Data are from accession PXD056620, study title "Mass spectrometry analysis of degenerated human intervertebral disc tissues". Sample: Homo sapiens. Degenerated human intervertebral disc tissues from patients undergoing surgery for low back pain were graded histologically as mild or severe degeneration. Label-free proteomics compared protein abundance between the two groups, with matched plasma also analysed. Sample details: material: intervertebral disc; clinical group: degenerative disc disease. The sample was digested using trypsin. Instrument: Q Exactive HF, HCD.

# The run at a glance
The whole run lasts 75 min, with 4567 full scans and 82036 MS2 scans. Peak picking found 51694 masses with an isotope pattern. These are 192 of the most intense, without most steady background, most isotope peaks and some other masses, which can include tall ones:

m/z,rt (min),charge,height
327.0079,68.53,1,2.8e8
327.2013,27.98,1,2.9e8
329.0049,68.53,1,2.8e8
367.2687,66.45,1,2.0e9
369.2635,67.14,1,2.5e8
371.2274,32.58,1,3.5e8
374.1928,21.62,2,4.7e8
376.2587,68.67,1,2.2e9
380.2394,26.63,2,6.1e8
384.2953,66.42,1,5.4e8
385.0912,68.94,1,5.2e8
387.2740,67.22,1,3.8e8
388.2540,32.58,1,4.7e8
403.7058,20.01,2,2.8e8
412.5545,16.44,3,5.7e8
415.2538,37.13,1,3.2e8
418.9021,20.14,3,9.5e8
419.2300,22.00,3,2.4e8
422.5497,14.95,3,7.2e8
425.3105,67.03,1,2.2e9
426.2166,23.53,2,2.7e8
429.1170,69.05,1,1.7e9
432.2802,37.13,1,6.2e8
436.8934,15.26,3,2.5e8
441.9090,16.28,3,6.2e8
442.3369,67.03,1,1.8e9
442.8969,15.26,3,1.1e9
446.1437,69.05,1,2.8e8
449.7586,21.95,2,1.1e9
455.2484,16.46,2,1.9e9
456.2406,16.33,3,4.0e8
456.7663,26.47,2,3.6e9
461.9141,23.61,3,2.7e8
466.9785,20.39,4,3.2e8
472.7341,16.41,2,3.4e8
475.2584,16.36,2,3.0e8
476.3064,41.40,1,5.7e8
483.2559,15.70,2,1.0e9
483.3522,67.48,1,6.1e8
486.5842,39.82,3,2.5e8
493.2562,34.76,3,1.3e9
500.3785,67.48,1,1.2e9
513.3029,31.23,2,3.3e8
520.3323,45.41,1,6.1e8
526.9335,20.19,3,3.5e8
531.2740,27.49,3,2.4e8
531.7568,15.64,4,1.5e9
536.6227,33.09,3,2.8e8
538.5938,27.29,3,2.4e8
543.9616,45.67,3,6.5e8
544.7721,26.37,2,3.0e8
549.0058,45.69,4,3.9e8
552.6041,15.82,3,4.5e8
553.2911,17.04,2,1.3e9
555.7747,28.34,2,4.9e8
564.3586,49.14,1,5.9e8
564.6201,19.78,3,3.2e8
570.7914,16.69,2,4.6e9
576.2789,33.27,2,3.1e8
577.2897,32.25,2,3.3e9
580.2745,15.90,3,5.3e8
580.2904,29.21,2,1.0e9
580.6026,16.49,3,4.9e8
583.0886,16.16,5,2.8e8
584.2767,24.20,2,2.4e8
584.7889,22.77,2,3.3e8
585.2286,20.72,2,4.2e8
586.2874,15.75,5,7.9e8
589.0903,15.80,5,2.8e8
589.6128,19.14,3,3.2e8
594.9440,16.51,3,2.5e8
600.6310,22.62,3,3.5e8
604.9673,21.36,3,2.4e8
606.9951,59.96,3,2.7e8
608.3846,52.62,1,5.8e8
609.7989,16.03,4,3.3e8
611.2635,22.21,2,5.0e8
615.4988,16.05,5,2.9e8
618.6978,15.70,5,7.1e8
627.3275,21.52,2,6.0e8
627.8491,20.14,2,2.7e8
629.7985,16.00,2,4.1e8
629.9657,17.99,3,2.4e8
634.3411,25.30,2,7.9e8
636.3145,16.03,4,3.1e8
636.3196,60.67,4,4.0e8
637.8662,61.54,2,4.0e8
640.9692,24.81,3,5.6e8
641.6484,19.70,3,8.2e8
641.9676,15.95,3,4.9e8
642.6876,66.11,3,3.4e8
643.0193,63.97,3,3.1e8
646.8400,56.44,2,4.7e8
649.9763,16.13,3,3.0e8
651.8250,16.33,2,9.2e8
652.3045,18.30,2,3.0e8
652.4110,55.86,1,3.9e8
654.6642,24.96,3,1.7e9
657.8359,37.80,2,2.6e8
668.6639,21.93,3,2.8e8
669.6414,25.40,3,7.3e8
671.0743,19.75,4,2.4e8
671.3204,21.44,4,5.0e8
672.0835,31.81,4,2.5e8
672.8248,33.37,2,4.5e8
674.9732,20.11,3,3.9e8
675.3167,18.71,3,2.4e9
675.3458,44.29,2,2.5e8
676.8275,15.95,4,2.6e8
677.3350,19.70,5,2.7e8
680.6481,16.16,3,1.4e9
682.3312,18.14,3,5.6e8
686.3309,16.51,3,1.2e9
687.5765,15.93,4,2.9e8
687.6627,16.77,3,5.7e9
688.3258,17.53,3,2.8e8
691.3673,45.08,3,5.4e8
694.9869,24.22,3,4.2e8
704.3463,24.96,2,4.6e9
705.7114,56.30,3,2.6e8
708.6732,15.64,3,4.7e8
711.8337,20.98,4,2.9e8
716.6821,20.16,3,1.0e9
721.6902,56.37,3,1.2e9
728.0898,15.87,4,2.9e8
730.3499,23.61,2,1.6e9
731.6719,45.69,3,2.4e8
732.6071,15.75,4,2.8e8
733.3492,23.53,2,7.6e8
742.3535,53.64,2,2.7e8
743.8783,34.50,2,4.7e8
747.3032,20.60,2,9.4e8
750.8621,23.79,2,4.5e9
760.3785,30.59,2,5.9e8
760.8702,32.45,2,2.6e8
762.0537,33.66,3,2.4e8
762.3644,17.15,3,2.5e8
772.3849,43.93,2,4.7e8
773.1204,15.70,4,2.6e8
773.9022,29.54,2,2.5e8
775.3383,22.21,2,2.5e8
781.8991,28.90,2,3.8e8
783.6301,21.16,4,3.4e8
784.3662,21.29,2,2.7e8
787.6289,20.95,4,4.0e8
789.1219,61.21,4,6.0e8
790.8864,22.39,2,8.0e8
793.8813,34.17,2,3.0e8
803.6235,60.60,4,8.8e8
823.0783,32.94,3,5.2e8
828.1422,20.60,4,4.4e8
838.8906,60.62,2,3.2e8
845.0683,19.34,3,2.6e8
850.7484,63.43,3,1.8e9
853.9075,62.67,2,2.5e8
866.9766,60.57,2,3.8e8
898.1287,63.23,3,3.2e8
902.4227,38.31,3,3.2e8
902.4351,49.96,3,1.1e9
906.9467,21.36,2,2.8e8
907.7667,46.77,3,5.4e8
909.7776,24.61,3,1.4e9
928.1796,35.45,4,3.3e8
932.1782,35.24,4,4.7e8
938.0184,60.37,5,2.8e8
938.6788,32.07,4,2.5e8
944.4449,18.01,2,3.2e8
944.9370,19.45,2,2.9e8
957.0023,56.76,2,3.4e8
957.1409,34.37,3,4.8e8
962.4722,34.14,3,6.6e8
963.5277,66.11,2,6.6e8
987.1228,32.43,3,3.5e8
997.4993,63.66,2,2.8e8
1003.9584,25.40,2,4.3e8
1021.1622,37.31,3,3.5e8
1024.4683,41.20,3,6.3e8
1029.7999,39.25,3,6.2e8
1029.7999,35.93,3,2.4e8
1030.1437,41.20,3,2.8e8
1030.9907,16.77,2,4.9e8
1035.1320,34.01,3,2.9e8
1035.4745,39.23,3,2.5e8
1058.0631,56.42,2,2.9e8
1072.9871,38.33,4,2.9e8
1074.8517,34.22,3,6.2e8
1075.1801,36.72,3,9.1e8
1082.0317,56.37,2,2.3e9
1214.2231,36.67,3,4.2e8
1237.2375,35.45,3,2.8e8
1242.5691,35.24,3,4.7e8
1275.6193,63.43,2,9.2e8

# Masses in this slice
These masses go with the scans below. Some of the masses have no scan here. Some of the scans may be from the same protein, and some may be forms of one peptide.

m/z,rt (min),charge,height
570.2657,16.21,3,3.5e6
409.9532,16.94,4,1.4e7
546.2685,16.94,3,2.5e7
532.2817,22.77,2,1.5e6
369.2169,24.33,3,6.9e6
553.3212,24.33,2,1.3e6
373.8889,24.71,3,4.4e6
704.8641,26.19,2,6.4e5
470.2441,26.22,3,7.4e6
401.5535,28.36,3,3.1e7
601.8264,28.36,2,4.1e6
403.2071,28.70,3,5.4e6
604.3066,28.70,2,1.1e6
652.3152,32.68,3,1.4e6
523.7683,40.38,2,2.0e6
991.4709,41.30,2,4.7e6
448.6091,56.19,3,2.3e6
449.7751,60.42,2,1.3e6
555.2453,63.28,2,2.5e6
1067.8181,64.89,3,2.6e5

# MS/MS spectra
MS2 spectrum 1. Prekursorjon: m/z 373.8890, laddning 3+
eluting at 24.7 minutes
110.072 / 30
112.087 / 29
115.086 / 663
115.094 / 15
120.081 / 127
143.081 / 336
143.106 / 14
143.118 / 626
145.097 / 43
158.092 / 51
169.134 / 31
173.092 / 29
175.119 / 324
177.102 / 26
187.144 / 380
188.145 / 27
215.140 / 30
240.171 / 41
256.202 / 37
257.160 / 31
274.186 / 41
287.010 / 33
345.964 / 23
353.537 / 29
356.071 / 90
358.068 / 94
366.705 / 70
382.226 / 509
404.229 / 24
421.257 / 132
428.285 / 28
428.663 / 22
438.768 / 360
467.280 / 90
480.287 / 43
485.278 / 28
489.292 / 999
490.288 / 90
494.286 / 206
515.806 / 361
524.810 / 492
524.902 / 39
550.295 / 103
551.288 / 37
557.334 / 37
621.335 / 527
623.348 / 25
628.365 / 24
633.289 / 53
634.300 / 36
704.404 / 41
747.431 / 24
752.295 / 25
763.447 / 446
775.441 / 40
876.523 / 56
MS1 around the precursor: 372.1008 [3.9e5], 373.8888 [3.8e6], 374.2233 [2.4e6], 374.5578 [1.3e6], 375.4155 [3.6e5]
Best candidate: AATIK[Methyl]AEFVR (prob. 0.90)
Ions assigned:
110.072 / 30 [?]
112.087 / 29 [imm R-NH3]
115.086 / 663 [a2+]
115.094 / 15 [?]
120.081 / 127 [imm F]
143.081 / 336 [b2+]
143.106 / 14 [?]
143.118 / 626 [?]
145.097 / 43 [internal-AT-CO]
158.092 / 51 [y1-NH3+]
169.134 / 31 [?]
173.092 / 29 [internal-AT]
175.119 / 324 [y1+]
177.102 / 26 [?]
187.144 / 380 [internal-TI-CO]
188.145 / 27 [internal-TI-CO M+1]
215.140 / 30 [internal-TI]
240.171 / 41 [?]
256.202 / 37 [internal-IK[Methyl]]
257.160 / 31 [y2-NH3+]
274.186 / 41 [y2+]
287.010 / 33 [?]
345.964 / 23 [?]
353.537 / 29 [?]
356.071 / 90 [?]
358.068 / 94 [?]
366.705 / 70 [?]
382.226 / 509 [y6++]
404.229 / 24 [y3-NH3+]
421.257 / 132 [y3+]
428.285 / 28 [internal-ATIK[Methyl]]
428.663 / 22 [?]
438.768 / 360 [y7++]
467.280 / 90 [?]
480.287 / 43 [y8-H2O++]
485.278 / 28 [?]
489.292 / 999 [y8++]
490.288 / 90 [?]
494.286 / 206 [?]
515.806 / 361 [y9-H2O++]
524.810 / 492 [y9++]
524.902 / 39 [?]
550.295 / 103 [y4+]
551.288 / 37 [?]
557.334 / 37 [?]
621.335 / 527 [y5+]
623.348 / 25 [?]
628.365 / 24 [?]
633.289 / 53 [?]
634.300 / 36 [?]
704.404 / 41 [?]
747.431 / 24 [?]
752.295 / 25 [?]
763.447 / 446 [y6+]
775.441 / 40 [?]
876.523 / 56 [y7+]

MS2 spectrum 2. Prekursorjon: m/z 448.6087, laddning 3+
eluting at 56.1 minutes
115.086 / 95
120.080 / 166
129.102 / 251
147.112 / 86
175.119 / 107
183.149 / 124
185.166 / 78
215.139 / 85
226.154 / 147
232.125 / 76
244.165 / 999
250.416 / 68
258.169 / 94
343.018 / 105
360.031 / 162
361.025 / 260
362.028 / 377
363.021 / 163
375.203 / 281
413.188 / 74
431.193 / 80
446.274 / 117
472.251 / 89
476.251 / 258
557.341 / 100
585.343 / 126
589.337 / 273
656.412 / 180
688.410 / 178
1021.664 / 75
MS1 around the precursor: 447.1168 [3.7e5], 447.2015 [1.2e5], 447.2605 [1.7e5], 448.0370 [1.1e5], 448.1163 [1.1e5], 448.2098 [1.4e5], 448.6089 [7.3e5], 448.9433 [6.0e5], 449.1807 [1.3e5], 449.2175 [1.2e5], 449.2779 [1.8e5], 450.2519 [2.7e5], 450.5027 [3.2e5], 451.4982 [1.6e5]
Best candidate: VKFAPIVLTMPK (prob. 0.99)
Ions assigned:
115.086 / 95 [?]
120.080 / 166 [imm F]
129.102 / 251 [y1-H2O+]
147.112 / 86 [y1+]
175.119 / 107 [?]
183.149 / 124 [?]
185.166 / 78 [?]
215.139 / 85 [internal-LT]
226.154 / 147 [y2-H2O+]
232.125 / 76 [?]
244.165 / 999 [y2+]
250.416 / 68 [?]
258.169 / 94 [?]
343.018 / 105 [?]
360.031 / 162 [?]
361.025 / 260 [?]
362.028 / 377 [?]
363.021 / 163 [?]
375.203 / 281 [y3+]
413.188 / 74 [?]
431.193 / 80 [?]
446.274 / 117 [b4+]
472.251 / 89 [?]
476.251 / 258 [y4+]
557.341 / 100 [?]
585.343 / 126 [?]
589.337 / 273 [y5+]
656.412 / 180 [b6+]
688.410 / 178 [y6+]
1021.664 / 75 [?]

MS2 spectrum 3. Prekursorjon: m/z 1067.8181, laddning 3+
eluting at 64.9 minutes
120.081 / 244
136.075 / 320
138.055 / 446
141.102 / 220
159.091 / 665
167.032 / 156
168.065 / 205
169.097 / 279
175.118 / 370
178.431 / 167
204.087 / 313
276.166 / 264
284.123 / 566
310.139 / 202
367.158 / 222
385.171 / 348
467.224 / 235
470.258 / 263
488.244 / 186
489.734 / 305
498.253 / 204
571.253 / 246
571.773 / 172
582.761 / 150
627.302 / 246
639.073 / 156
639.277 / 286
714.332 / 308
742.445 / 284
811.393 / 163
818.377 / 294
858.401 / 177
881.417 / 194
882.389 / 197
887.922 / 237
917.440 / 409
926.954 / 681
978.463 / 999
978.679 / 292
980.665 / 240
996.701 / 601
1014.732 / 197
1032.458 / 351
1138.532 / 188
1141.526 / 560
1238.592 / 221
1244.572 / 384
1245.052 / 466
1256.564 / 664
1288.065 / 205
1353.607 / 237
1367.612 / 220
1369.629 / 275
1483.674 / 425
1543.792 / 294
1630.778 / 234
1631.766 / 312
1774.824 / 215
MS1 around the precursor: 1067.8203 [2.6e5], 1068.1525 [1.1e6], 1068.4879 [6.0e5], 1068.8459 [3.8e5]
Best candidate: PADTLESPGEWTTWFNIDYPGGKGDYER (prob. 0.99)
Ions assigned:
120.081 / 244 [imm F]
136.075 / 320 [imm Y]
138.055 / 446 [?]
141.102 / 220 [a2+]
159.091 / 665 [imm W]
167.032 / 156 [?]
168.065 / 205 [?]
169.097 / 279 [b2+]
175.118 / 370 [y1+]
178.431 / 167 [?]
204.087 / 313 [?]
276.166 / 264 [?]
284.123 / 566 [b3+]
310.139 / 202 [?]
367.158 / 222 [b4-H2O+]
385.171 / 348 [b4+]
467.224 / 235 [y3+]
470.258 / 263 [a5+]
488.244 / 186 [?]
489.734 / 305 [y9++]
498.253 / 204 [b5+]
571.253 / 246 [internal-PGEWT]
571.773 / 172 [?]
582.761 / 150 [?]
627.302 / 246 [b6+]
639.073 / 156 [?]
639.277 / 286 [y5+]
714.332 / 308 [b7+]
742.445 / 284 [?]
811.393 / 163 [b8+]
818.377 / 294 [?]
858.401 / 177 [?]
881.417 / 194 [y8+]
882.389 / 197 [?]
887.922 / 237 [?]
917.440 / 409 [?]
926.954 / 681 [?]
978.463 / 999 [y9+]
978.679 / 292 [?]
980.665 / 240 [?]
996.701 / 601 [?]
1014.732 / 197 [?]
1032.458 / 351 [?]
1138.532 / 188 [?]
1141.526 / 560 [y10+]
1238.592 / 221 [?]
1244.572 / 384 [y21++]
1245.052 / 466 [?]
1256.564 / 664 [y11+]
1288.065 / 205 [y22++]
1353.607 / 237 [?]
1367.612 / 220 [b13-H2O+]
1369.629 / 275 [y12+]
1483.674 / 425 [y13+]
1543.792 / 294 [?]
1630.778 / 234 [y14+]
1631.766 / 312 [?]
1774.824 / 215 [?]

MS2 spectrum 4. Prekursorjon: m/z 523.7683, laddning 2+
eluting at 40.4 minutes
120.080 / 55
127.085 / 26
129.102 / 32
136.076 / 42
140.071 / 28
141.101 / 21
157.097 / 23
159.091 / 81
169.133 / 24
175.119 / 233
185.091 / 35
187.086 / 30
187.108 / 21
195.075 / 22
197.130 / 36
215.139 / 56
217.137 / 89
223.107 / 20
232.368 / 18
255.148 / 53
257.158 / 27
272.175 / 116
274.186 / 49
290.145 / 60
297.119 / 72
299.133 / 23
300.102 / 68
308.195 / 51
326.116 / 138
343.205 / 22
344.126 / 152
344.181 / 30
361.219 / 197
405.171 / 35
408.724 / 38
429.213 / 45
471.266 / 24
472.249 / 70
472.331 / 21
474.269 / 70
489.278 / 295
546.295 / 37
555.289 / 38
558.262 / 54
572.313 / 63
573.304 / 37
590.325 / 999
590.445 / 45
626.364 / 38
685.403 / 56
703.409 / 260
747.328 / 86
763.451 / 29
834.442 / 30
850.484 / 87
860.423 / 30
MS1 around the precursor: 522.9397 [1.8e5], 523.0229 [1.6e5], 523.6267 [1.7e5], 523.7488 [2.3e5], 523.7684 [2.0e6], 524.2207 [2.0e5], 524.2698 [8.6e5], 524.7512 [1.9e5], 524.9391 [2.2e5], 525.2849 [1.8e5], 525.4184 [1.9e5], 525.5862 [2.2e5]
Best candidate: [Gln->pyro-Glu]-QTMLTQSVR (prob. 0.99)
Ions assigned:
120.080 / 55 [?]
127.085 / 26 [?]
129.102 / 32 [?]
136.076 / 42 [?]
140.071 / 28 [?]
141.101 / 21 [?]
157.097 / 23 [?]
159.091 / 81 [?]
169.133 / 24 [?]
175.119 / 233 [y1+]
185.091 / 35 [a2+]
187.086 / 30 [?]
187.108 / 21 [internal-SV]
195.075 / 22 [b2-H2O+]
197.130 / 36 [internal-LT-H2O]
215.139 / 56 [internal-LT]
217.137 / 89 [?]
223.107 / 20 [?]
232.368 / 18 [?]
255.148 / 53 [?]
257.158 / 27 [y2-NH3+]
272.175 / 116 [?]
274.186 / 49 [y2+]
290.145 / 60 [?]
297.119 / 72 [?]
299.133 / 23 [?]
300.102 / 68 [?]
308.195 / 51 [?]
326.116 / 138 [b3-H2O+]
343.205 / 22 [y3-H2O+]
344.126 / 152 [b3+]
344.181 / 30 [?]
361.219 / 197 [y3+]
405.171 / 35 [?]
408.724 / 38 [y7-H2O++]
429.213 / 45 [?]
471.266 / 24 [y4-H2O+]
472.249 / 70 [y4-NH3+]
472.331 / 21 [?]
474.269 / 70 [?]
489.278 / 295 [y4+]
546.295 / 37 [?]
555.289 / 38 [?]
558.262 / 54 [b5+]
572.313 / 63 [y5-H2O+]
573.304 / 37 [y5-NH3+]
590.325 / 999 [y5+]
590.445 / 45 [?]
626.364 / 38 [?]
685.403 / 56 [y6-H2O+]
703.409 / 260 [y6+]
747.328 / 86 [?]
763.451 / 29 [?]
834.442 / 30 [y7+]
850.484 / 87 [?]
860.423 / 30 [?]

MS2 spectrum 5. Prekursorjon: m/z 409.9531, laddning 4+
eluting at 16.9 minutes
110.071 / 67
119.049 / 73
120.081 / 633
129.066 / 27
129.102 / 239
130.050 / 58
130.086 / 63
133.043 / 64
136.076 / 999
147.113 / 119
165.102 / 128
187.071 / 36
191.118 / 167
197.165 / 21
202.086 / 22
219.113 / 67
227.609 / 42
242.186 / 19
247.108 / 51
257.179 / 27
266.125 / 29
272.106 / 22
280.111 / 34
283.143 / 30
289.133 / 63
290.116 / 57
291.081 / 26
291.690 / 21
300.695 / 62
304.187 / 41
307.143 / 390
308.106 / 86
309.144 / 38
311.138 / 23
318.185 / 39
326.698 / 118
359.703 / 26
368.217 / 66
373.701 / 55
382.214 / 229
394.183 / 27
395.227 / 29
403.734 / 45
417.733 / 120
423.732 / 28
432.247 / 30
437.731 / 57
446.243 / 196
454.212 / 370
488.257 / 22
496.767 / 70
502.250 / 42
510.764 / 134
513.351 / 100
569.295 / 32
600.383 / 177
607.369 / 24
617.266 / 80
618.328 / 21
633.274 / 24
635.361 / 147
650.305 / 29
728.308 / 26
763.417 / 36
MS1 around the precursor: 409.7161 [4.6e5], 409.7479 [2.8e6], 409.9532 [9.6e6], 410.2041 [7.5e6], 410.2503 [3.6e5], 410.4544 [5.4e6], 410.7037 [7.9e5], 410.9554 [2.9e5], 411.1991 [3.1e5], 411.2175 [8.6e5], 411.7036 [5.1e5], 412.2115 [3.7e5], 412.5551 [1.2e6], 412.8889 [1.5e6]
Best candidate: KLQQHQAGEYFC[Carbamidomethyl]K (prob. 0.99)
Ions assigned:
110.071 / 67 [imm H]
119.049 / 73 [?]
120.081 / 633 [imm F]
129.066 / 27 [internal-AG]
129.102 / 239 [y1-H2O+]
130.050 / 58 [?]
130.086 / 63 [y1-NH3+]
133.043 / 64 [imm C(cam)]
136.076 / 999 [imm Y]
147.113 / 119 [y1+]
165.102 / 128 [?]
187.071 / 36 [internal-GE]
191.118 / 167 [?]
197.165 / 21 [?]
202.086 / 22 [?]
219.113 / 67 [?]
227.609 / 42 [y3++]
242.186 / 19 [b2+]
247.108 / 51 [?]
257.179 / 27 [?]
266.125 / 29 [internal-QH]
272.106 / 22 [?]
280.111 / 34 [internal-FC[Carbamidomethyl]-CO]
283.143 / 30 [internal-YF-CO]
289.133 / 63 [y2-H2O+]
290.116 / 57 [y2-NH3+]
291.081 / 26 [?]
291.690 / 21 [?]
300.695 / 62 [?]
304.187 / 41 [?]
307.143 / 390 [y2+]
308.106 / 86 [internal-FC[Carbamidomethyl]]
309.144 / 38 [y4++]
311.138 / 23 [internal-YF]
318.185 / 39 [b5++]
326.698 / 118 [?]
359.703 / 26 [?]
368.217 / 66 [?]
373.701 / 55 [b6-NH3++]
382.214 / 229 [b6++]
394.183 / 27 [internal-QQH]
395.227 / 29 [?]
403.734 / 45 [?]
417.733 / 120 [b7++]
423.732 / 28 [?]
432.247 / 30 [?]
437.731 / 57 [b8-NH3++]
446.243 / 196 [b8++]
454.212 / 370 [y3+]
488.257 / 22 [?]
496.767 / 70 [?]
502.250 / 42 [b9-NH3++]
510.764 / 134 [b9++]
513.351 / 100 [?]
569.295 / 32 [?]
600.383 / 177 [?]
607.369 / 24 [a5+]
617.266 / 80 [?]
618.328 / 21 [?]
633.274 / 24 [?]
635.361 / 147 [b5+]
650.305 / 29 [?]
728.308 / 26 [y5-H2O+]
763.417 / 36 [b6+]

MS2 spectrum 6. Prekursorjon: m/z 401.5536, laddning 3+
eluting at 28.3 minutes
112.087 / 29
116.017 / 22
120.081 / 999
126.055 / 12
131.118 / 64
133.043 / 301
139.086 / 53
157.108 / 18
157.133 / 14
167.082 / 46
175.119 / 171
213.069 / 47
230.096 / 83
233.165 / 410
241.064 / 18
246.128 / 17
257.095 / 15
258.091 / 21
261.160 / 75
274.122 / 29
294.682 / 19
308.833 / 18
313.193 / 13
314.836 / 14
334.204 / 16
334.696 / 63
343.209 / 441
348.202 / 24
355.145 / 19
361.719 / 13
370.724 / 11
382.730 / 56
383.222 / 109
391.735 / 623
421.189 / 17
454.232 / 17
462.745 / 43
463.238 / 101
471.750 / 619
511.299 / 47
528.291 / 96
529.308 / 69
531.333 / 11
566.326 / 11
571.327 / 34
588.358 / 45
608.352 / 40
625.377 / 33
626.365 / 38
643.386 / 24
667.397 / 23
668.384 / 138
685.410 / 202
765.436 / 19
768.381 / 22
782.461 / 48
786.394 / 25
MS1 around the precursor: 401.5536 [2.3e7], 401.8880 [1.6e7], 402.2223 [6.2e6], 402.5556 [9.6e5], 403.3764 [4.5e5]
Best candidate: FLC[Carbamidomethyl]PPGSLRR (prob. 0.99)
Ions assigned:
112.087 / 29 [imm R-NH3]
116.017 / 22 [?]
120.081 / 999 [imm F]
126.055 / 12 [?]
131.118 / 64 [?]
133.043 / 301 [imm C(cam)]
139.086 / 53 [?]
157.108 / 18 [y1-H2O+]
157.133 / 14 [?]
167.082 / 46 [?]
175.119 / 171 [y1+]
213.069 / 47 [?]
230.096 / 83 [internal-C[Carbamidomethyl]P-CO]
233.165 / 410 [a2+]
241.064 / 18 [?]
246.128 / 17 [internal-LC[Carbamidomethyl]-CO]
257.095 / 15 [?]
258.091 / 21 [internal-C[Carbamidomethyl]P]
261.160 / 75 [b2+]
274.122 / 29 [internal-LC[Carbamidomethyl]]
294.682 / 19 [y5++]
308.833 / 18 [?]
313.193 / 13 [?]
314.836 / 14 [y8+++]
334.204 / 16 [y6-H2O++]
334.696 / 63 [y6-NH3++]
343.209 / 441 [y6++]
348.202 / 24 [?]
355.145 / 19 [internal-C[Carbamidomethyl]PP]
361.719 / 13 [?]
370.724 / 11 [?]
382.730 / 56 [y7-H2O++]
383.222 / 109 [y7-NH3++]
391.735 / 623 [y7++]
421.189 / 17 [b3+]
454.232 / 17 [?]
462.745 / 43 [y8-H2O++]
463.238 / 101 [y8-NH3++]
471.750 / 619 [y8++]
511.299 / 47 [internal-PGSLR]
528.291 / 96 [y9++]
529.308 / 69 [?]
531.333 / 11 [y4+]
566.326 / 11 [?]
571.327 / 34 [y5-NH3+]
588.358 / 45 [y5+]
608.352 / 40 [internal-PPGSLR]
625.377 / 33 [?]
626.365 / 38 [?]
643.386 / 24 [?]
667.397 / 23 [y6-H2O+]
668.384 / 138 [y6-NH3+]
685.410 / 202 [y6+]
765.436 / 19 [y7-NH3+]
768.381 / 22 [?]
782.461 / 48 [y7+]
786.394 / 25 [?]

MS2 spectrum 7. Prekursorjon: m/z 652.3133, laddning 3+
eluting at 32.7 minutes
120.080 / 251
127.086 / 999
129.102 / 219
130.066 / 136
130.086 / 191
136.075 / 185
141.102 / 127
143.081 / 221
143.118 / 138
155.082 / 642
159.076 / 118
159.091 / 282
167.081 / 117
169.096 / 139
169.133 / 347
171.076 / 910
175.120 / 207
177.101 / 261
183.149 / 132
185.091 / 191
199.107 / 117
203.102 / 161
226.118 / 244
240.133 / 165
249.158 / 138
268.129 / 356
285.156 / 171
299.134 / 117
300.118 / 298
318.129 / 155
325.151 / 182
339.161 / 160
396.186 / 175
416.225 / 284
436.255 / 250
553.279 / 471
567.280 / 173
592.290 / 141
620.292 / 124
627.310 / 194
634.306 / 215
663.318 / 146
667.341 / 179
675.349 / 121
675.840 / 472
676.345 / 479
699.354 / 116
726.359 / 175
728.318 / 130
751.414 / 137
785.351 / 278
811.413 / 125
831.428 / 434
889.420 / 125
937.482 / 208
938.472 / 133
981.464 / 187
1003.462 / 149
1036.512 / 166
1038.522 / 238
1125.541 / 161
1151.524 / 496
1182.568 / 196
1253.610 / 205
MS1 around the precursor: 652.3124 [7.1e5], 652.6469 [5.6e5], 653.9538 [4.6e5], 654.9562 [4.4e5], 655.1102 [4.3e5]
Best candidate: TTDWTPAGSTGQ[Deamidated]VVHGSPR (prob. 0.95)
Ions assigned:
120.080 / 251 [?]
127.086 / 999 [?]
129.102 / 219 [?]
130.066 / 136 [?]
130.086 / 191 [?]
136.075 / 185 [?]
141.102 / 127 [?]
143.081 / 221 [?]
143.118 / 138 [?]
155.082 / 642 [?]
159.076 / 118 [?]
159.091 / 282 [imm W]
167.081 / 117 [?]
169.096 / 139 [?]
169.133 / 347 [?]
171.076 / 910 [?]
175.120 / 207 [y1+]
177.101 / 261 [?]
183.149 / 132 [?]
185.091 / 191 [b2-H2O+]
199.107 / 117 [?]
203.102 / 161 [b2+]
226.118 / 244 [internal-PAG]
240.133 / 165 [?]
249.158 / 138 [?]
268.129 / 356 [?]
285.156 / 171 [?]
299.134 / 117 [?]
300.118 / 298 [b3-H2O+]
318.129 / 155 [b3+]
325.151 / 182 [?]
339.161 / 160 [?]
396.186 / 175 [?]
416.225 / 284 [y4+]
436.255 / 250 [?]
553.279 / 471 [y5+]
567.280 / 173 [?]
592.290 / 141 [?]
620.292 / 124 [?]
627.310 / 194 [y13++]
634.306 / 215 [?]
663.318 / 146 [?]
667.341 / 179 [y14-NH3++]
675.349 / 121 [?]
675.840 / 472 [y14++]
676.345 / 479 [y14++ M+1]
699.354 / 116 [?]
726.359 / 175 [y15++]
728.318 / 130 [?]
751.414 / 137 [y7+]
785.351 / 278 [?]
811.413 / 125 [?]
831.428 / 434 [?]
889.420 / 125 [?]
937.482 / 208 [y9+]
938.472 / 133 [?]
981.464 / 187 [?]
1003.462 / 149 [?]
1036.512 / 166 [?]
1038.522 / 238 [y10+]
1125.541 / 161 [y11+]
1151.524 / 496 [?]
1182.568 / 196 [y12+]
1253.610 / 205 [y13+]

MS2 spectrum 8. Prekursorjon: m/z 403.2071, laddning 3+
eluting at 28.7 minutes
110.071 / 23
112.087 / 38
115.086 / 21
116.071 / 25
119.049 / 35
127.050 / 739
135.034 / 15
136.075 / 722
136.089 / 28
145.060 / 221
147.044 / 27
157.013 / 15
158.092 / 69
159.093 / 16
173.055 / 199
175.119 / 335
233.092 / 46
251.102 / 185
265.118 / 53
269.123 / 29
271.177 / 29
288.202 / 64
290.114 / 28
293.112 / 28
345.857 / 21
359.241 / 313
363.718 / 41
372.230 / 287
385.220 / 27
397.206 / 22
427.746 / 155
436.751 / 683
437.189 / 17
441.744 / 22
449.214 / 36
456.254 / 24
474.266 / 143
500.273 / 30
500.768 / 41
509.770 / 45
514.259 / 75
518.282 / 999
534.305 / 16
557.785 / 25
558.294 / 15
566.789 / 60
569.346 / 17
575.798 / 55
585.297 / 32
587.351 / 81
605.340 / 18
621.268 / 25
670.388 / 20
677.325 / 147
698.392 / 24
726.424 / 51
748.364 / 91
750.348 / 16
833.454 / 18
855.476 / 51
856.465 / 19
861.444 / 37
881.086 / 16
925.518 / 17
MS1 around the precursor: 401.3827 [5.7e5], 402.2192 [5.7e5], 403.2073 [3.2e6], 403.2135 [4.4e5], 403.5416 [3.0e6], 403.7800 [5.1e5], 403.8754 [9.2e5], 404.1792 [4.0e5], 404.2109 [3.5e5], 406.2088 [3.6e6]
Best candidate: GDYERLDAIR (prob. 0.99)
Ions assigned:
110.071 / 23 [?]
112.087 / 38 [imm R-NH3]
115.086 / 21 [?]
116.071 / 25 [?]
119.049 / 35 [?]
127.050 / 739 [?]
135.034 / 15 [?]
136.075 / 722 [imm Y]
136.089 / 28 [?]
145.060 / 221 [a2+]
147.044 / 27 [?]
157.013 / 15 [?]
158.092 / 69 [y1-NH3+]
159.093 / 16 [?]
173.055 / 199 [b2+]
175.119 / 335 [y1+]
233.092 / 46 [?]
251.102 / 185 [?]
265.118 / 53 [internal-YE-CO]
269.123 / 29 [?]
271.177 / 29 [y2-NH3+]
288.202 / 64 [y2+]
290.114 / 28 [?]
293.112 / 28 [internal-YE]
345.857 / 21 [y8+++]
359.241 / 313 [y3+]
363.718 / 41 [y6-NH3++]
372.230 / 287 [y6++]
385.220 / 27 [internal-RLD]
397.206 / 22 [p-H2O+++]
427.746 / 155 [y7-H2O++]
436.751 / 683 [y7++]
437.189 / 17 [?]
441.744 / 22 [?]
449.214 / 36 [internal-YER]
456.254 / 24 [y4-H2O+]
474.266 / 143 [y4+]
500.273 / 30 [?]
500.768 / 41 [?]
509.770 / 45 [y8-NH3++]
514.259 / 75 [internal-ERLD]
518.282 / 999 [y8++]
534.305 / 16 [?]
557.785 / 25 [?]
558.294 / 15 [?]
566.789 / 60 [y9-H2O++]
569.346 / 17 [?]
575.798 / 55 [y9++]
585.297 / 32 [?]
587.351 / 81 [y5+]
605.340 / 18 [?]
621.268 / 25 [b5+]
670.388 / 20 [?]
677.325 / 147 [?]
698.392 / 24 [?]
726.424 / 51 [y6-NH3+]
748.364 / 91 [?]
750.348 / 16 [?]
833.454 / 18 [?]
855.476 / 51 [y7-NH3+]
856.465 / 19 [?]
861.444 / 37 [?]
881.086 / 16 [?]
925.518 / 17 [?]

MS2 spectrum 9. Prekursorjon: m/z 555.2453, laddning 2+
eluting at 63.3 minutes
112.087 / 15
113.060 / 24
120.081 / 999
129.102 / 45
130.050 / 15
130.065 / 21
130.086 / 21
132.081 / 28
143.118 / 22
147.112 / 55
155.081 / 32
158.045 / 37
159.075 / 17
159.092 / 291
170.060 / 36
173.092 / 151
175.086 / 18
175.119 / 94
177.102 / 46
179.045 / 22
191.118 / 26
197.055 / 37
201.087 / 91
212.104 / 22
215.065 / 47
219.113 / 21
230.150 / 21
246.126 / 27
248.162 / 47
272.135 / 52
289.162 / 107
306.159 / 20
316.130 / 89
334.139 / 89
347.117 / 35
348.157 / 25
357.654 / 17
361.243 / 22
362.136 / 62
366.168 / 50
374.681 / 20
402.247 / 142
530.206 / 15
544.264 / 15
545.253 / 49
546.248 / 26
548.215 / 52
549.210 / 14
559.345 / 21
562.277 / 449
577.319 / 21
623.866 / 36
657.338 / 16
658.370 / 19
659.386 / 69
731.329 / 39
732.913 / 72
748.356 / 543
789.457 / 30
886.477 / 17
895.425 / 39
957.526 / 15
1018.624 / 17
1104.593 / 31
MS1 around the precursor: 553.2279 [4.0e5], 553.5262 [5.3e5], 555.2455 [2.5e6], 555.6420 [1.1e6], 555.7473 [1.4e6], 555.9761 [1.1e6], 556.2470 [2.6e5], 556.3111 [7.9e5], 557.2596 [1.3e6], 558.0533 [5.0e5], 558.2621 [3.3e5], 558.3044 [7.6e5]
Best candidate: [Formyl]-EGFWC[Carbamidomethyl]LNR (prob. 0.90)
Ions assigned:
112.087 / 15 [imm R-NH3]
113.060 / 24 [?]
120.081 / 999 [imm F]
129.102 / 45 [?]
130.050 / 15 [a1+]
130.065 / 21 [?]
130.086 / 21 [?]
132.081 / 28 [?]
143.118 / 22 [?]
147.112 / 55 [?]
155.081 / 32 [?]
158.045 / 37 [b1+]
159.075 / 17 [?]
159.092 / 291 [imm W]
170.060 / 36 [?]
173.092 / 151 [?]
175.086 / 18 [?]
175.119 / 94 [y1+]
177.102 / 46 [?]
179.045 / 22 [?]
191.118 / 26 [?]
197.055 / 37 [b2-H2O+]
201.087 / 91 [?]
212.104 / 22 [?]
215.065 / 47 [b2+]
219.113 / 21 [?]
230.150 / 21 [?]
246.126 / 27 [?]
248.162 / 47 [?]
272.135 / 52 [y2-NH3+]
289.162 / 107 [y2+]
306.159 / 20 [?]
316.130 / 89 [?]
334.139 / 89 [a3+]
347.117 / 35 [internal-WC[Carbamidomethyl]]
348.157 / 25 [?]
357.654 / 17 [?]
361.243 / 22 [?]
362.136 / 62 [b3+]
366.168 / 50 [y5-NH3++]
374.681 / 20 [y5++]
402.247 / 142 [y3+]
530.206 / 15 [b4-H2O+]
544.264 / 15 [y4-H2O+]
545.253 / 49 [y4-NH3+]
546.248 / 26 [?]
548.215 / 52 [b4+]
549.210 / 14 [?]
559.345 / 21 [?]
562.277 / 449 [y4+]
577.319 / 21 [?]
623.866 / 36 [?]
657.338 / 16 [?]
658.370 / 19 [?]
659.386 / 69 [?]
731.329 / 39 [y5-NH3+]
732.913 / 72 [?]
748.356 / 543 [y5+]
789.457 / 30 [?]
886.477 / 17 [?]
895.425 / 39 [y6+]
957.526 / 15 [?]
1018.624 / 17 [?]
1104.593 / 31 [?]

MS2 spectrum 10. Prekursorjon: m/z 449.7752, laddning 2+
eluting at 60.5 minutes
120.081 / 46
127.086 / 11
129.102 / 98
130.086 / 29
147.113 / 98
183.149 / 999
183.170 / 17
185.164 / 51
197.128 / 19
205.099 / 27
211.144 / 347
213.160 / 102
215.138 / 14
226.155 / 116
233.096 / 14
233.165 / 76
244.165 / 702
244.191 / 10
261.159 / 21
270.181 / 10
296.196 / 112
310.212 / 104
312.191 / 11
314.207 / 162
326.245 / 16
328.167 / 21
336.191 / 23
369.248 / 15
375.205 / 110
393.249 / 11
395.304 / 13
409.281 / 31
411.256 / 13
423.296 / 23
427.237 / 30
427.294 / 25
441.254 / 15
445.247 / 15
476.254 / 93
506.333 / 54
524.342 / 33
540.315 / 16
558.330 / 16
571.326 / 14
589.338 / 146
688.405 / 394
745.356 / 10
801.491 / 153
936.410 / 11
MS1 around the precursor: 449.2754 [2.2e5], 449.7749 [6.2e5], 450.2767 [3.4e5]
Against scan 2, this peptide measures about 445.27 Da lighter. Recurring here: scan 2's y1+, y2+, y3+, y4+, y5+ and y6+. Shifted by that mass: that scan's b6+ to 211.144 (b2+ here).
Best candidate: PIVLTMPK (prob. 0.99)
Ions assigned:
120.081 / 46 [?]
127.086 / 11 [?]
129.102 / 98 [y1-H2O+]
130.086 / 29 [y1-NH3+]
147.113 / 98 [y1+]
183.149 / 999 [a2+]
183.170 / 17 [?]
185.164 / 51 [internal-IV-CO]
197.128 / 19 [internal-LT-H2O]
205.099 / 27 [internal-TM-CO]
211.144 / 347 [b2+]
213.160 / 102 [internal-IV]
215.138 / 14 [internal-LT]
226.155 / 116 [y2-H2O+]
233.096 / 14 [internal-TM]
233.165 / 76 [?]
244.165 / 702 [y2+]
244.191 / 10 [?]
261.159 / 21 [?]
270.181 / 10 [?]
296.196 / 112 [internal-VLT-H2O]
310.212 / 104 [b3+]
312.191 / 11 [?]
314.207 / 162 [internal-VLT]
326.245 / 16 [internal-IVL]
328.167 / 21 [?]
336.191 / 23 [y6-NH3++]
369.248 / 15 [?]
375.205 / 110 [y3+]
393.249 / 11 [?]
395.304 / 13 [a4+]
409.281 / 31 [?]
411.256 / 13 [?]
423.296 / 23 [b4+]
427.237 / 30 [?]
427.294 / 25 [internal-IVLT]
441.254 / 15 [?]
445.247 / 15 [internal-VLTM]
476.254 / 93 [y4+]
506.333 / 54 [b5-H2O+]
524.342 / 33 [b5+]
540.315 / 16 [?]
558.330 / 16 [?]
571.326 / 14 [y5-H2O+]
589.338 / 146 [y5+]
688.405 / 394 [y6+]
745.356 / 10 [?]
801.491 / 153 [y7+]
936.410 / 11 [?]

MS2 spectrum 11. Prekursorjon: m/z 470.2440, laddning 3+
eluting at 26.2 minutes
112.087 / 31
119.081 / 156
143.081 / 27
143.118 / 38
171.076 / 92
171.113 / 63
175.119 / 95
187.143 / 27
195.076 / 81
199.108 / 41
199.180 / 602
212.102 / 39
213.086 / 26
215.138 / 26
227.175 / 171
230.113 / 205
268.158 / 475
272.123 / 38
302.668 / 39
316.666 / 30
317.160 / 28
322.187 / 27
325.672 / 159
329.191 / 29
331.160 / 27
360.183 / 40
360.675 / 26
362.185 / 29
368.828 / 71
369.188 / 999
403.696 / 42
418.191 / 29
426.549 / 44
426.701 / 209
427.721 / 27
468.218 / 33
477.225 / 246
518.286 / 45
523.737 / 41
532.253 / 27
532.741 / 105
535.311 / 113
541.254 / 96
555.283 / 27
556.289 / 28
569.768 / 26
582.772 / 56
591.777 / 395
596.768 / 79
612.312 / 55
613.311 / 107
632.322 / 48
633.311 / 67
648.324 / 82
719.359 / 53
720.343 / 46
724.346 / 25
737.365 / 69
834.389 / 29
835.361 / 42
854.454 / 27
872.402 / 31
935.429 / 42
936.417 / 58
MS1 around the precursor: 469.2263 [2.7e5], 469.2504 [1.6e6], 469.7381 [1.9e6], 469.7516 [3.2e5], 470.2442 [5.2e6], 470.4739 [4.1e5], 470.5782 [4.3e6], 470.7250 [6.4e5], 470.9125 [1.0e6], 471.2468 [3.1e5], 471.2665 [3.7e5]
Best candidate: LLTQTDSDGRFR (prob. 0.99)
Ions assigned:
112.087 / 31 [imm R-NH3]
119.081 / 156 [?]
143.081 / 27 [?]
143.118 / 38 [?]
171.076 / 92 [?]
171.113 / 63 [?]
175.119 / 95 [y1+]
187.143 / 27 [internal-LT-CO]
195.076 / 81 [?]
199.108 / 41 [?]
199.180 / 602 [a2+]
212.102 / 39 [internal-TQ-H2O]
213.086 / 26 [?]
215.138 / 26 [internal-LT]
227.175 / 171 [b2+]
230.113 / 205 [internal-TQ]
268.158 / 475 [y4++]
272.123 / 38 [?]
302.668 / 39 [?]
316.666 / 30 [y5-H2O++]
317.160 / 28 [y5-NH3++]
322.187 / 27 [y2+]
325.672 / 159 [y5++]
329.191 / 29 [?]
331.160 / 27 [internal-TQT]
360.183 / 40 [y6-H2O++]
360.675 / 26 [y6-NH3++]
362.185 / 29 [?]
368.828 / 71 [?]
369.188 / 999 [y6++]
403.696 / 42 [?]
418.191 / 29 [y7-NH3++]
426.549 / 44 [?]
426.701 / 209 [y7++]
427.721 / 27 [?]
468.218 / 33 [y8-H2O++]
477.225 / 246 [y8++]
518.286 / 45 [y4-NH3+]
523.737 / 41 [?]
532.253 / 27 [y9-H2O++]
532.741 / 105 [y9-NH3++]
535.311 / 113 [y4+]
541.254 / 96 [y9++]
555.283 / 27 [?]
556.289 / 28 [?]
569.768 / 26 [?]
582.772 / 56 [y10-H2O++]
591.777 / 395 [y10++]
596.768 / 79 [?]
612.312 / 55 [?]
613.311 / 107 [?]
632.322 / 48 [y5-H2O+]
633.311 / 67 [y5-NH3+]
648.324 / 82 [y11++]
719.359 / 53 [y6-H2O+]
720.343 / 46 [y6-NH3+]
724.346 / 25 [?]
737.365 / 69 [y6+]
834.389 / 29 [y7-H2O+]
835.361 / 42 [y7-NH3+]
854.454 / 27 [?]
872.402 / 31 [?]
935.429 / 42 [y8-H2O+]
936.417 / 58 [y8-NH3+]

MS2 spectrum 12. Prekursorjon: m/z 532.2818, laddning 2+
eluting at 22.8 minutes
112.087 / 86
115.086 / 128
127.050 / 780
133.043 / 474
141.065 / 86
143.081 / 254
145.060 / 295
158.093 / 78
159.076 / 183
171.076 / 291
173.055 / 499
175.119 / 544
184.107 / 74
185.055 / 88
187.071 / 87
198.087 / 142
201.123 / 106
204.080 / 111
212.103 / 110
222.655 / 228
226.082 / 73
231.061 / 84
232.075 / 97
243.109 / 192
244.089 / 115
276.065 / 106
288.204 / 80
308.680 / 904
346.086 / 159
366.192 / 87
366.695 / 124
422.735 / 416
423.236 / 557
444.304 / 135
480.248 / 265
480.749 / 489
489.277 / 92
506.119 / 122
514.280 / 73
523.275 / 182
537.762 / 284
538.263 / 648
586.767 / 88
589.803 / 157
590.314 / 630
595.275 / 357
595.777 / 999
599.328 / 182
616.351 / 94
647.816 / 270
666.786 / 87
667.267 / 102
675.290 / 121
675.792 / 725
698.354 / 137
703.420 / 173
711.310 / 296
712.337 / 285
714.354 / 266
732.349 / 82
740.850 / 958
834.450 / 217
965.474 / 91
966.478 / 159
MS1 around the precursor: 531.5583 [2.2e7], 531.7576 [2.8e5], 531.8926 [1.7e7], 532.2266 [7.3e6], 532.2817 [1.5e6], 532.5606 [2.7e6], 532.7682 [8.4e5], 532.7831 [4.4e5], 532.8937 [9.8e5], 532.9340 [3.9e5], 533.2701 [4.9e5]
Against scan 4, the neutral mass is about 17.03 Da heavier. Recurring here: that scan's y1+, y4+ and y7+.
Best candidate: QTMLTQSVR (prob. 0.90)
Ions assigned:
112.087 / 86 [imm R-NH3]
115.086 / 128 [?]
127.050 / 780 [?]
133.043 / 474 [?]
141.065 / 86 [?]
143.081 / 254 [?]
145.060 / 295 [?]
158.093 / 78 [y1-NH3+]
159.076 / 183 [?]
171.076 / 291 [?]
173.055 / 499 [?]
175.119 / 544 [y1+]
184.107 / 74 [?]
185.055 / 88 [?]
187.071 / 87 [?]
198.087 / 142 [?]
201.123 / 106 [?]
204.080 / 111 [?]
212.103 / 110 [b2-H2O+]
222.655 / 228 [?]
226.082 / 73 [?]
231.061 / 84 [?]
232.075 / 97 [?]
243.109 / 192 [?]
244.089 / 115 [?]
276.065 / 106 [?]
288.204 / 80 [?]
308.680 / 904 [?]
346.086 / 159 [?]
366.192 / 87 [?]
366.695 / 124 [?]
422.735 / 416 [?]
423.236 / 557 [?]
444.304 / 135 [?]
480.248 / 265 [?]
480.749 / 489 [?]
489.277 / 92 [y4+]
506.119 / 122 [?]
514.280 / 73 [?]
523.275 / 182 [p-H2O++]
537.762 / 284 [?]
538.263 / 648 [?]
586.767 / 88 [?]
589.803 / 157 [?]
590.314 / 630 [?]
595.275 / 357 [?]
595.777 / 999 [?]
599.328 / 182 [?]
616.351 / 94 [?]
647.816 / 270 [?]
666.786 / 87 [?]
667.267 / 102 [?]
675.290 / 121 [?]
675.792 / 725 [?]
698.354 / 137 [?]
703.420 / 173 [?]
711.310 / 296 [?]
712.337 / 285 [?]
714.354 / 266 [?]
732.349 / 82 [?]
740.850 / 958 [?]
834.450 / 217 [y7+]
965.474 / 91 [?]
966.478 / 159 [?]

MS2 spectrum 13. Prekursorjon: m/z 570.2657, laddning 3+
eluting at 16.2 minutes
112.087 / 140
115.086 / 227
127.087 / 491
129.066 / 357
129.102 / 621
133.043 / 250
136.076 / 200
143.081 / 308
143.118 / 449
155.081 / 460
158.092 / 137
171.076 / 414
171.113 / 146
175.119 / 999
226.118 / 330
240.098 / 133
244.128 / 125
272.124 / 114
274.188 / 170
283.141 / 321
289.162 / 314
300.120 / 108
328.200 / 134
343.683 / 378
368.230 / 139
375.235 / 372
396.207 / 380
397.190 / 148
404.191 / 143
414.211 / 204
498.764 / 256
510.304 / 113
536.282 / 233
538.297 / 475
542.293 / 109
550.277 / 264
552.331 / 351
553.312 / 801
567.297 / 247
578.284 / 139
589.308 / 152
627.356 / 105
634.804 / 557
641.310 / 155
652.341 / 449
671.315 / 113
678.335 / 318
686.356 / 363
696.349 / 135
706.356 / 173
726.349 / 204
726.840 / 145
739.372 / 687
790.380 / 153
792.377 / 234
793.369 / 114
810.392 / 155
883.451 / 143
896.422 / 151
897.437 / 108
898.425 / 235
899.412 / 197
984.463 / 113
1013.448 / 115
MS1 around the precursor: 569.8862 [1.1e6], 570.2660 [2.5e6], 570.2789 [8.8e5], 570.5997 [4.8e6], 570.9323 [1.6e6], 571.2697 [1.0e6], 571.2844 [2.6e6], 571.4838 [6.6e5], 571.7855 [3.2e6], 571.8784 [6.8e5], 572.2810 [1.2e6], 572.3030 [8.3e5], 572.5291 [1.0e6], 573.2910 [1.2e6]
Best candidate: EQRPGQNC[Carbamidomethyl]SNYTVR (prob. 0.99)
Ions assigned:
112.087 / 140 [imm R-NH3]
115.086 / 227 [?]
127.087 / 491 [?]
129.066 / 357 [?]
129.102 / 621 [?]
133.043 / 250 [imm C(cam)]
136.076 / 200 [imm Y]
143.081 / 308 [?]
143.118 / 449 [?]
155.081 / 460 [?]
158.092 / 137 [y1-NH3+]
171.076 / 414 [?]
171.113 / 146 [?]
175.119 / 999 [y1+]
226.118 / 330 [?]
240.098 / 133 [b2-H2O+]
244.128 / 125 [?]
272.124 / 114 [?]
274.188 / 170 [y2+]
283.141 / 321 [internal-PGQ]
289.162 / 314 [?]
300.120 / 108 [?]
328.200 / 134 [?]
343.683 / 378 [?]
368.230 / 139 [?]
375.235 / 372 [y3+]
396.207 / 380 [b3-H2O+]
397.190 / 148 [b3-NH3+]
404.191 / 143 [?]
414.211 / 204 [b3+]
498.764 / 256 [?]
510.304 / 113 [?]
536.282 / 233 [?]
538.297 / 475 [y4+]
542.293 / 109 [?]
550.277 / 264 [b5-H2O+]
552.331 / 351 [?]
553.312 / 801 [?]
567.297 / 247 [?]
578.284 / 139 [?]
589.308 / 152 [?]
627.356 / 105 [?]
634.804 / 557 [?]
641.310 / 155 [?]
652.341 / 449 [y5+]
671.315 / 113 [?]
678.335 / 318 [b6-H2O+]
686.356 / 363 [?]
696.349 / 135 [b6+]
706.356 / 173 [?]
726.349 / 204 [y12++]
726.840 / 145 [?]
739.372 / 687 [y6+]
790.380 / 153 [y13++]
792.377 / 234 [b7-H2O+]
793.369 / 114 [b7-NH3+]
810.392 / 155 [b7+]
883.451 / 143 [?]
896.422 / 151 [?]
897.437 / 108 [?]
898.425 / 235 [?]
899.412 / 197 [y7+]
984.463 / 113 [?]
1013.448 / 115 [y8+]

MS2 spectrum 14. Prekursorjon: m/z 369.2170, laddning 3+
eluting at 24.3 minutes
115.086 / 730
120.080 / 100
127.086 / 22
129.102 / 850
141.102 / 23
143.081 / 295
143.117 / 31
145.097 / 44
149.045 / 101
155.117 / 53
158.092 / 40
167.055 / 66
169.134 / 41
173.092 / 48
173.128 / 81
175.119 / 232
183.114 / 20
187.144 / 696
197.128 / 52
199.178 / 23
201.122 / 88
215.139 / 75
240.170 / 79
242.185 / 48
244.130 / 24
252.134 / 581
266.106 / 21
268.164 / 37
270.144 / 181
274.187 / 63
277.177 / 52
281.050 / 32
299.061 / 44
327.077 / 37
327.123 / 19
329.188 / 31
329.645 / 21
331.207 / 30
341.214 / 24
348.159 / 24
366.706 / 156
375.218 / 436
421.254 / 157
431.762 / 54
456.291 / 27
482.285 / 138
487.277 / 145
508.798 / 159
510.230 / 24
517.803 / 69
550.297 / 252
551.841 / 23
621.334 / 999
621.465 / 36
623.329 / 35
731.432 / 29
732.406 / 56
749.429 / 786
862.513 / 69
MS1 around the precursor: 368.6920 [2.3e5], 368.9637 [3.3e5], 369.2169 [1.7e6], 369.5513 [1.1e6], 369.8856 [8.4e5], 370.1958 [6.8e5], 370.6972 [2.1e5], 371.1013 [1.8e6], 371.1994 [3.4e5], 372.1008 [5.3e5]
Against scan 1, the neutral mass is about 14.02 Da lighter. Recurring here: that scan's b2+, y1+, y2+, y3+, y4+ and y5+. Shifted by that mass, divided by the ion's charge: scan 1's y6+ to 749.429, y6++ to 375.218, y7+ to 862.513, y7++ to 431.762, y8++ to 482.285.
Best candidate: AATIKAEFVR (prob. 0.99)
Ions assigned:
115.086 / 730 [a2+]
120.080 / 100 [imm F]
127.086 / 22 [?]
129.102 / 850 [?]
141.102 / 23 [?]
143.081 / 295 [b2+]
143.117 / 31 [?]
145.097 / 44 [internal-AT-CO]
149.045 / 101 [?]
155.117 / 53 [?]
158.092 / 40 [y1-NH3+]
167.055 / 66 [?]
169.134 / 41 [?]
173.092 / 48 [internal-AT]
173.128 / 81 [?]
175.119 / 232 [y1+]
183.114 / 20 [?]
187.144 / 696 [internal-TI-CO]
197.128 / 52 [internal-TI-H2O]
199.178 / 23 [?]
201.122 / 88 [?]
215.139 / 75 [internal-TI]
240.170 / 79 [?]
242.185 / 48 [internal-IK]
244.130 / 24 [b3+]
252.134 / 581 [?]
266.106 / 21 [?]
268.164 / 37 [?]
270.144 / 181 [?]
274.187 / 63 [y2+]
277.177 / 52 [?]
281.050 / 32 [?]
299.061 / 44 [?]
327.077 / 37 [?]
327.123 / 19 [?]
329.188 / 31 [?]
329.645 / 21 [?]
331.207 / 30 [?]
341.214 / 24 [?]
348.159 / 24 [?]
366.706 / 156 [y6-NH3++]
375.218 / 436 [y6++]
421.254 / 157 [y3+]
431.762 / 54 [y7++]
456.291 / 27 [?]
482.285 / 138 [y8++]
487.277 / 145 [?]
508.798 / 159 [y9-H2O++]
510.230 / 24 [?]
517.803 / 69 [y9++]
550.297 / 252 [y4+]
551.841 / 23 [?]
621.334 / 999 [y5+]
621.465 / 36 [?]
623.329 / 35 [?]
731.432 / 29 [?]
732.406 / 56 [y6-NH3+]
749.429 / 786 [y6+]
862.513 / 69 [y7+]

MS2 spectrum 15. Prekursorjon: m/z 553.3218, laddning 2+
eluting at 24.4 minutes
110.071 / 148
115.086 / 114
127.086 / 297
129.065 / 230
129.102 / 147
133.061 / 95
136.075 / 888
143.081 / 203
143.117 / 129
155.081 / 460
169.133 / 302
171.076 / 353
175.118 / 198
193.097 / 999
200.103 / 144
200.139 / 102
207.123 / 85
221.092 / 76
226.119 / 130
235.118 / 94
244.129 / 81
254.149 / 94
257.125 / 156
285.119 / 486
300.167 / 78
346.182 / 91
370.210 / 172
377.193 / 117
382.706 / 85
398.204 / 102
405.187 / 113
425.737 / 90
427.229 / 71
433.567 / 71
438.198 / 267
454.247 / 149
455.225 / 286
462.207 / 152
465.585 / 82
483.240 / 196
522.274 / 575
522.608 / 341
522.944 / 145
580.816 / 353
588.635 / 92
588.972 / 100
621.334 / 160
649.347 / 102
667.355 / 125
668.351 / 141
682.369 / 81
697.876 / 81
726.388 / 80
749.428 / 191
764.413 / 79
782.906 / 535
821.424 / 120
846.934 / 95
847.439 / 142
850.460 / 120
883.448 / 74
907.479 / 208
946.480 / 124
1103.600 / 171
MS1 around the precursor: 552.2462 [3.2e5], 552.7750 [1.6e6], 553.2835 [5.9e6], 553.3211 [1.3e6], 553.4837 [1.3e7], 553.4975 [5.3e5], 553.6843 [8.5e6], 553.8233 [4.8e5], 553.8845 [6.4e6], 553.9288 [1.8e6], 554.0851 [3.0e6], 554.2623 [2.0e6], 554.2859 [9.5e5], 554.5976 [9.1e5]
The same neutral mass as scan 14, at another charge and at about the same time. Recurring here: scan 14's b2+, b3+, y1+, y5+ and y6+.
Best candidate: AATIKAEFVR (prob. 0.90)
Ions assigned:
110.071 / 148 [?]
115.086 / 114 [a2+]
127.086 / 297 [?]
129.065 / 230 [?]
129.102 / 147 [?]
133.061 / 95 [?]
136.075 / 888 [?]
143.081 / 203 [b2+]
143.117 / 129 [?]
155.081 / 460 [?]
169.133 / 302 [?]
171.076 / 353 [?]
175.118 / 198 [y1+]
193.097 / 999 [?]
200.103 / 144 [?]
200.139 / 102 [?]
207.123 / 85 [?]
221.092 / 76 [?]
226.119 / 130 [b3-H2O+]
235.118 / 94 [?]
244.129 / 81 [b3+]
254.149 / 94 [?]
257.125 / 156 [?]
285.119 / 486 [?]
300.167 / 78 [?]
346.182 / 91 [?]
370.210 / 172 [?]
377.193 / 117 [?]
382.706 / 85 [?]
398.204 / 102 [?]
405.187 / 113 [?]
425.737 / 90 [?]
427.229 / 71 [?]
433.567 / 71 [?]
438.198 / 267 [?]
454.247 / 149 [?]
455.225 / 286 [?]
462.207 / 152 [?]
465.585 / 82 [?]
483.240 / 196 [?]
522.274 / 575 [?]
522.608 / 341 [?]
522.944 / 145 [?]
580.816 / 353 [?]
588.635 / 92 [?]
588.972 / 100 [?]
621.334 / 160 [y5+]
649.347 / 102 [?]
667.355 / 125 [?]
668.351 / 141 [?]
682.369 / 81 [?]
697.876 / 81 [?]
726.388 / 80 [?]
749.428 / 191 [y6+]
764.413 / 79 [?]
782.906 / 535 [?]
821.424 / 120 [?]
846.934 / 95 [?]
847.439 / 142 [?]
850.460 / 120 [?]
883.448 / 74 [?]
907.479 / 208 [?]
946.480 / 124 [?]
1103.600 / 171 [?]

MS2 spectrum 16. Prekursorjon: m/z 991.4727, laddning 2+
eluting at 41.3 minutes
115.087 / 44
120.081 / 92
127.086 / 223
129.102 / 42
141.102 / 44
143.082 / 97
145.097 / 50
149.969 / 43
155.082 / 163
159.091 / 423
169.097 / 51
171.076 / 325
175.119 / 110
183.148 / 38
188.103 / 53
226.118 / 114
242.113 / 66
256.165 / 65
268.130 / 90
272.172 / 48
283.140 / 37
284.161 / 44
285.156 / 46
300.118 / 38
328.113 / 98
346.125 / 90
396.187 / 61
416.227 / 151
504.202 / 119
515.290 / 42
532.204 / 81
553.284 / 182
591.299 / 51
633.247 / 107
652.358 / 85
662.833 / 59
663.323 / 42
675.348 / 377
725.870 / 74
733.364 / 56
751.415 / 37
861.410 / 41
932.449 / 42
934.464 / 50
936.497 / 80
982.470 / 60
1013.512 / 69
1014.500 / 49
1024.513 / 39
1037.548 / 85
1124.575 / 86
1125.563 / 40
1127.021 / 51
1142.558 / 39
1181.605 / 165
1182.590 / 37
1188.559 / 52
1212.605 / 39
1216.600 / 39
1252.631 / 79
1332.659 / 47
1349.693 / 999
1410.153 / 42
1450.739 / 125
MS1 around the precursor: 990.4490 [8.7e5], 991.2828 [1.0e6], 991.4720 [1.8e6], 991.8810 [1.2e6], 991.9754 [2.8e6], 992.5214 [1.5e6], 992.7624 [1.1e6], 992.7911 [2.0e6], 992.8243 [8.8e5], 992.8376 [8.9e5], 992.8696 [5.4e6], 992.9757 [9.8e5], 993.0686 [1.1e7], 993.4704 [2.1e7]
Relative to scan 7, the neutral mass is about 27.01 Da heavier. Recurring here: that scan's y1+, y4+, y5+ and y7+.
Best candidate: [Formyl]-TTDWTPAGSTGQVVHGSPR (prob. 0.85)
Ions assigned:
115.087 / 44 [?]
120.081 / 92 [?]
127.086 / 223 [?]
129.102 / 42 [?]
141.102 / 44 [internal-PA-CO]
143.082 / 97 [?]
145.097 / 50 [?]
149.969 / 43 [?]
155.082 / 163 [?]
159.091 / 423 [imm W]
169.097 / 51 [internal-PA]
171.076 / 325 [?]
175.119 / 110 [y1+]
183.148 / 38 [?]
188.103 / 53 [?]
226.118 / 114 [internal-PAG]
242.113 / 66 [internal-GSP]
256.165 / 65 [?]
268.130 / 90 [?]
272.172 / 48 [y2+]
283.140 / 37 [?]
284.161 / 44 [?]
285.156 / 46 [internal-GQV]
300.118 / 38 [?]
328.113 / 98 [b3-H2O+]
346.125 / 90 [b3+]
396.187 / 61 [?]
416.227 / 151 [y4+]
504.202 / 119 [?]
515.290 / 42 [?]
532.204 / 81 [b4+]
553.284 / 182 [y5+]
591.299 / 51 [y12++]
633.247 / 107 [b5+]
652.358 / 85 [y6+]
662.833 / 59 [?]
663.323 / 42 [?]
675.348 / 377 [y14++]
725.870 / 74 [y15++]
733.364 / 56 [?]
751.415 / 37 [y7+]
861.410 / 41 [?]
932.449 / 42 [?]
934.464 / 50 [?]
936.497 / 80 [y9+]
982.470 / 60 [p-H2O++]
1013.512 / 69 [?]
1014.500 / 49 [?]
1024.513 / 39 [?]
1037.548 / 85 [y10+]
1124.575 / 86 [y11+]
1125.563 / 40 [?]
1127.021 / 51 [?]
1142.558 / 39 [?]
1181.605 / 165 [y12+]
1182.590 / 37 [?]
1188.559 / 52 [?]
1212.605 / 39 [?]
1216.600 / 39 [?]
1252.631 / 79 [y13+]
1332.659 / 47 [y14-NH3+]
1349.693 / 999 [y14+]
1410.153 / 42 [?]
1450.739 / 125 [y15+]

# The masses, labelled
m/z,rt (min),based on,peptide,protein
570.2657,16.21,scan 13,EQRPGQNC[Carbamidomethyl]SNYTVR,CILP
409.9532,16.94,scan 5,KLQQHQAGEYFC[Carbamidomethyl]K,CILP
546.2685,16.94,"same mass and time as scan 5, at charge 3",KLQQHQAGEYFC[Carbamidomethyl]K,CILP
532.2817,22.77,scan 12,QTMLTQSVR,CILP
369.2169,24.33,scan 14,AATIKAEFVR,CILP
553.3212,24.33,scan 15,AATIKAEFVR,CILP
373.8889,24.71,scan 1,AATIK[Methyl]AEFVR,CILP
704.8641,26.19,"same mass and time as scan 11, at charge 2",LLTQTDSDGRFR,CILP
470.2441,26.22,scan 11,LLTQTDSDGRFR,CILP
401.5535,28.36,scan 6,FLC[Carbamidomethyl]PPGSLRR,CILP
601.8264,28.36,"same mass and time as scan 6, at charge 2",FLC[Carbamidomethyl]PPGSLRR,CILP
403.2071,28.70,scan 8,GDYERLDAIR,CILP
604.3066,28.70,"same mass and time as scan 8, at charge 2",GDYERLDAIR,CILP
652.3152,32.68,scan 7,TTDWTPAGSTGQ[Deamidated]VVHGSPR,CILP
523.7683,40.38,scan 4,[Gln->pyro-Glu]-QTMLTQSVR,CILP
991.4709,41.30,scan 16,[Formyl]-TTDWTPAGSTGQVVHGSPR,CILP
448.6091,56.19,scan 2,VKFAPIVLTMPK,CILP
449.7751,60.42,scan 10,PIVLTMPK,CILP
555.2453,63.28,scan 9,[Formyl]-EGFWC[Carbamidomethyl]LNR,CILP
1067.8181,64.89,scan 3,PADTLESPGEWTTWFNIDYPGGKGDYER,CILP

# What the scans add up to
- Scans 1, 2, 3, 4, 5, 6, 7, 8, 9, 10, 11, 12, 13, 14, 15 and 16: 12 peptides of Cartilage intermediate layer protein 1 (CILP, O75339). These scans cover residues 23-31, 46-78, 96-146, 252-263, 280-291, 296-305 and 365-377 of its 1184 residues.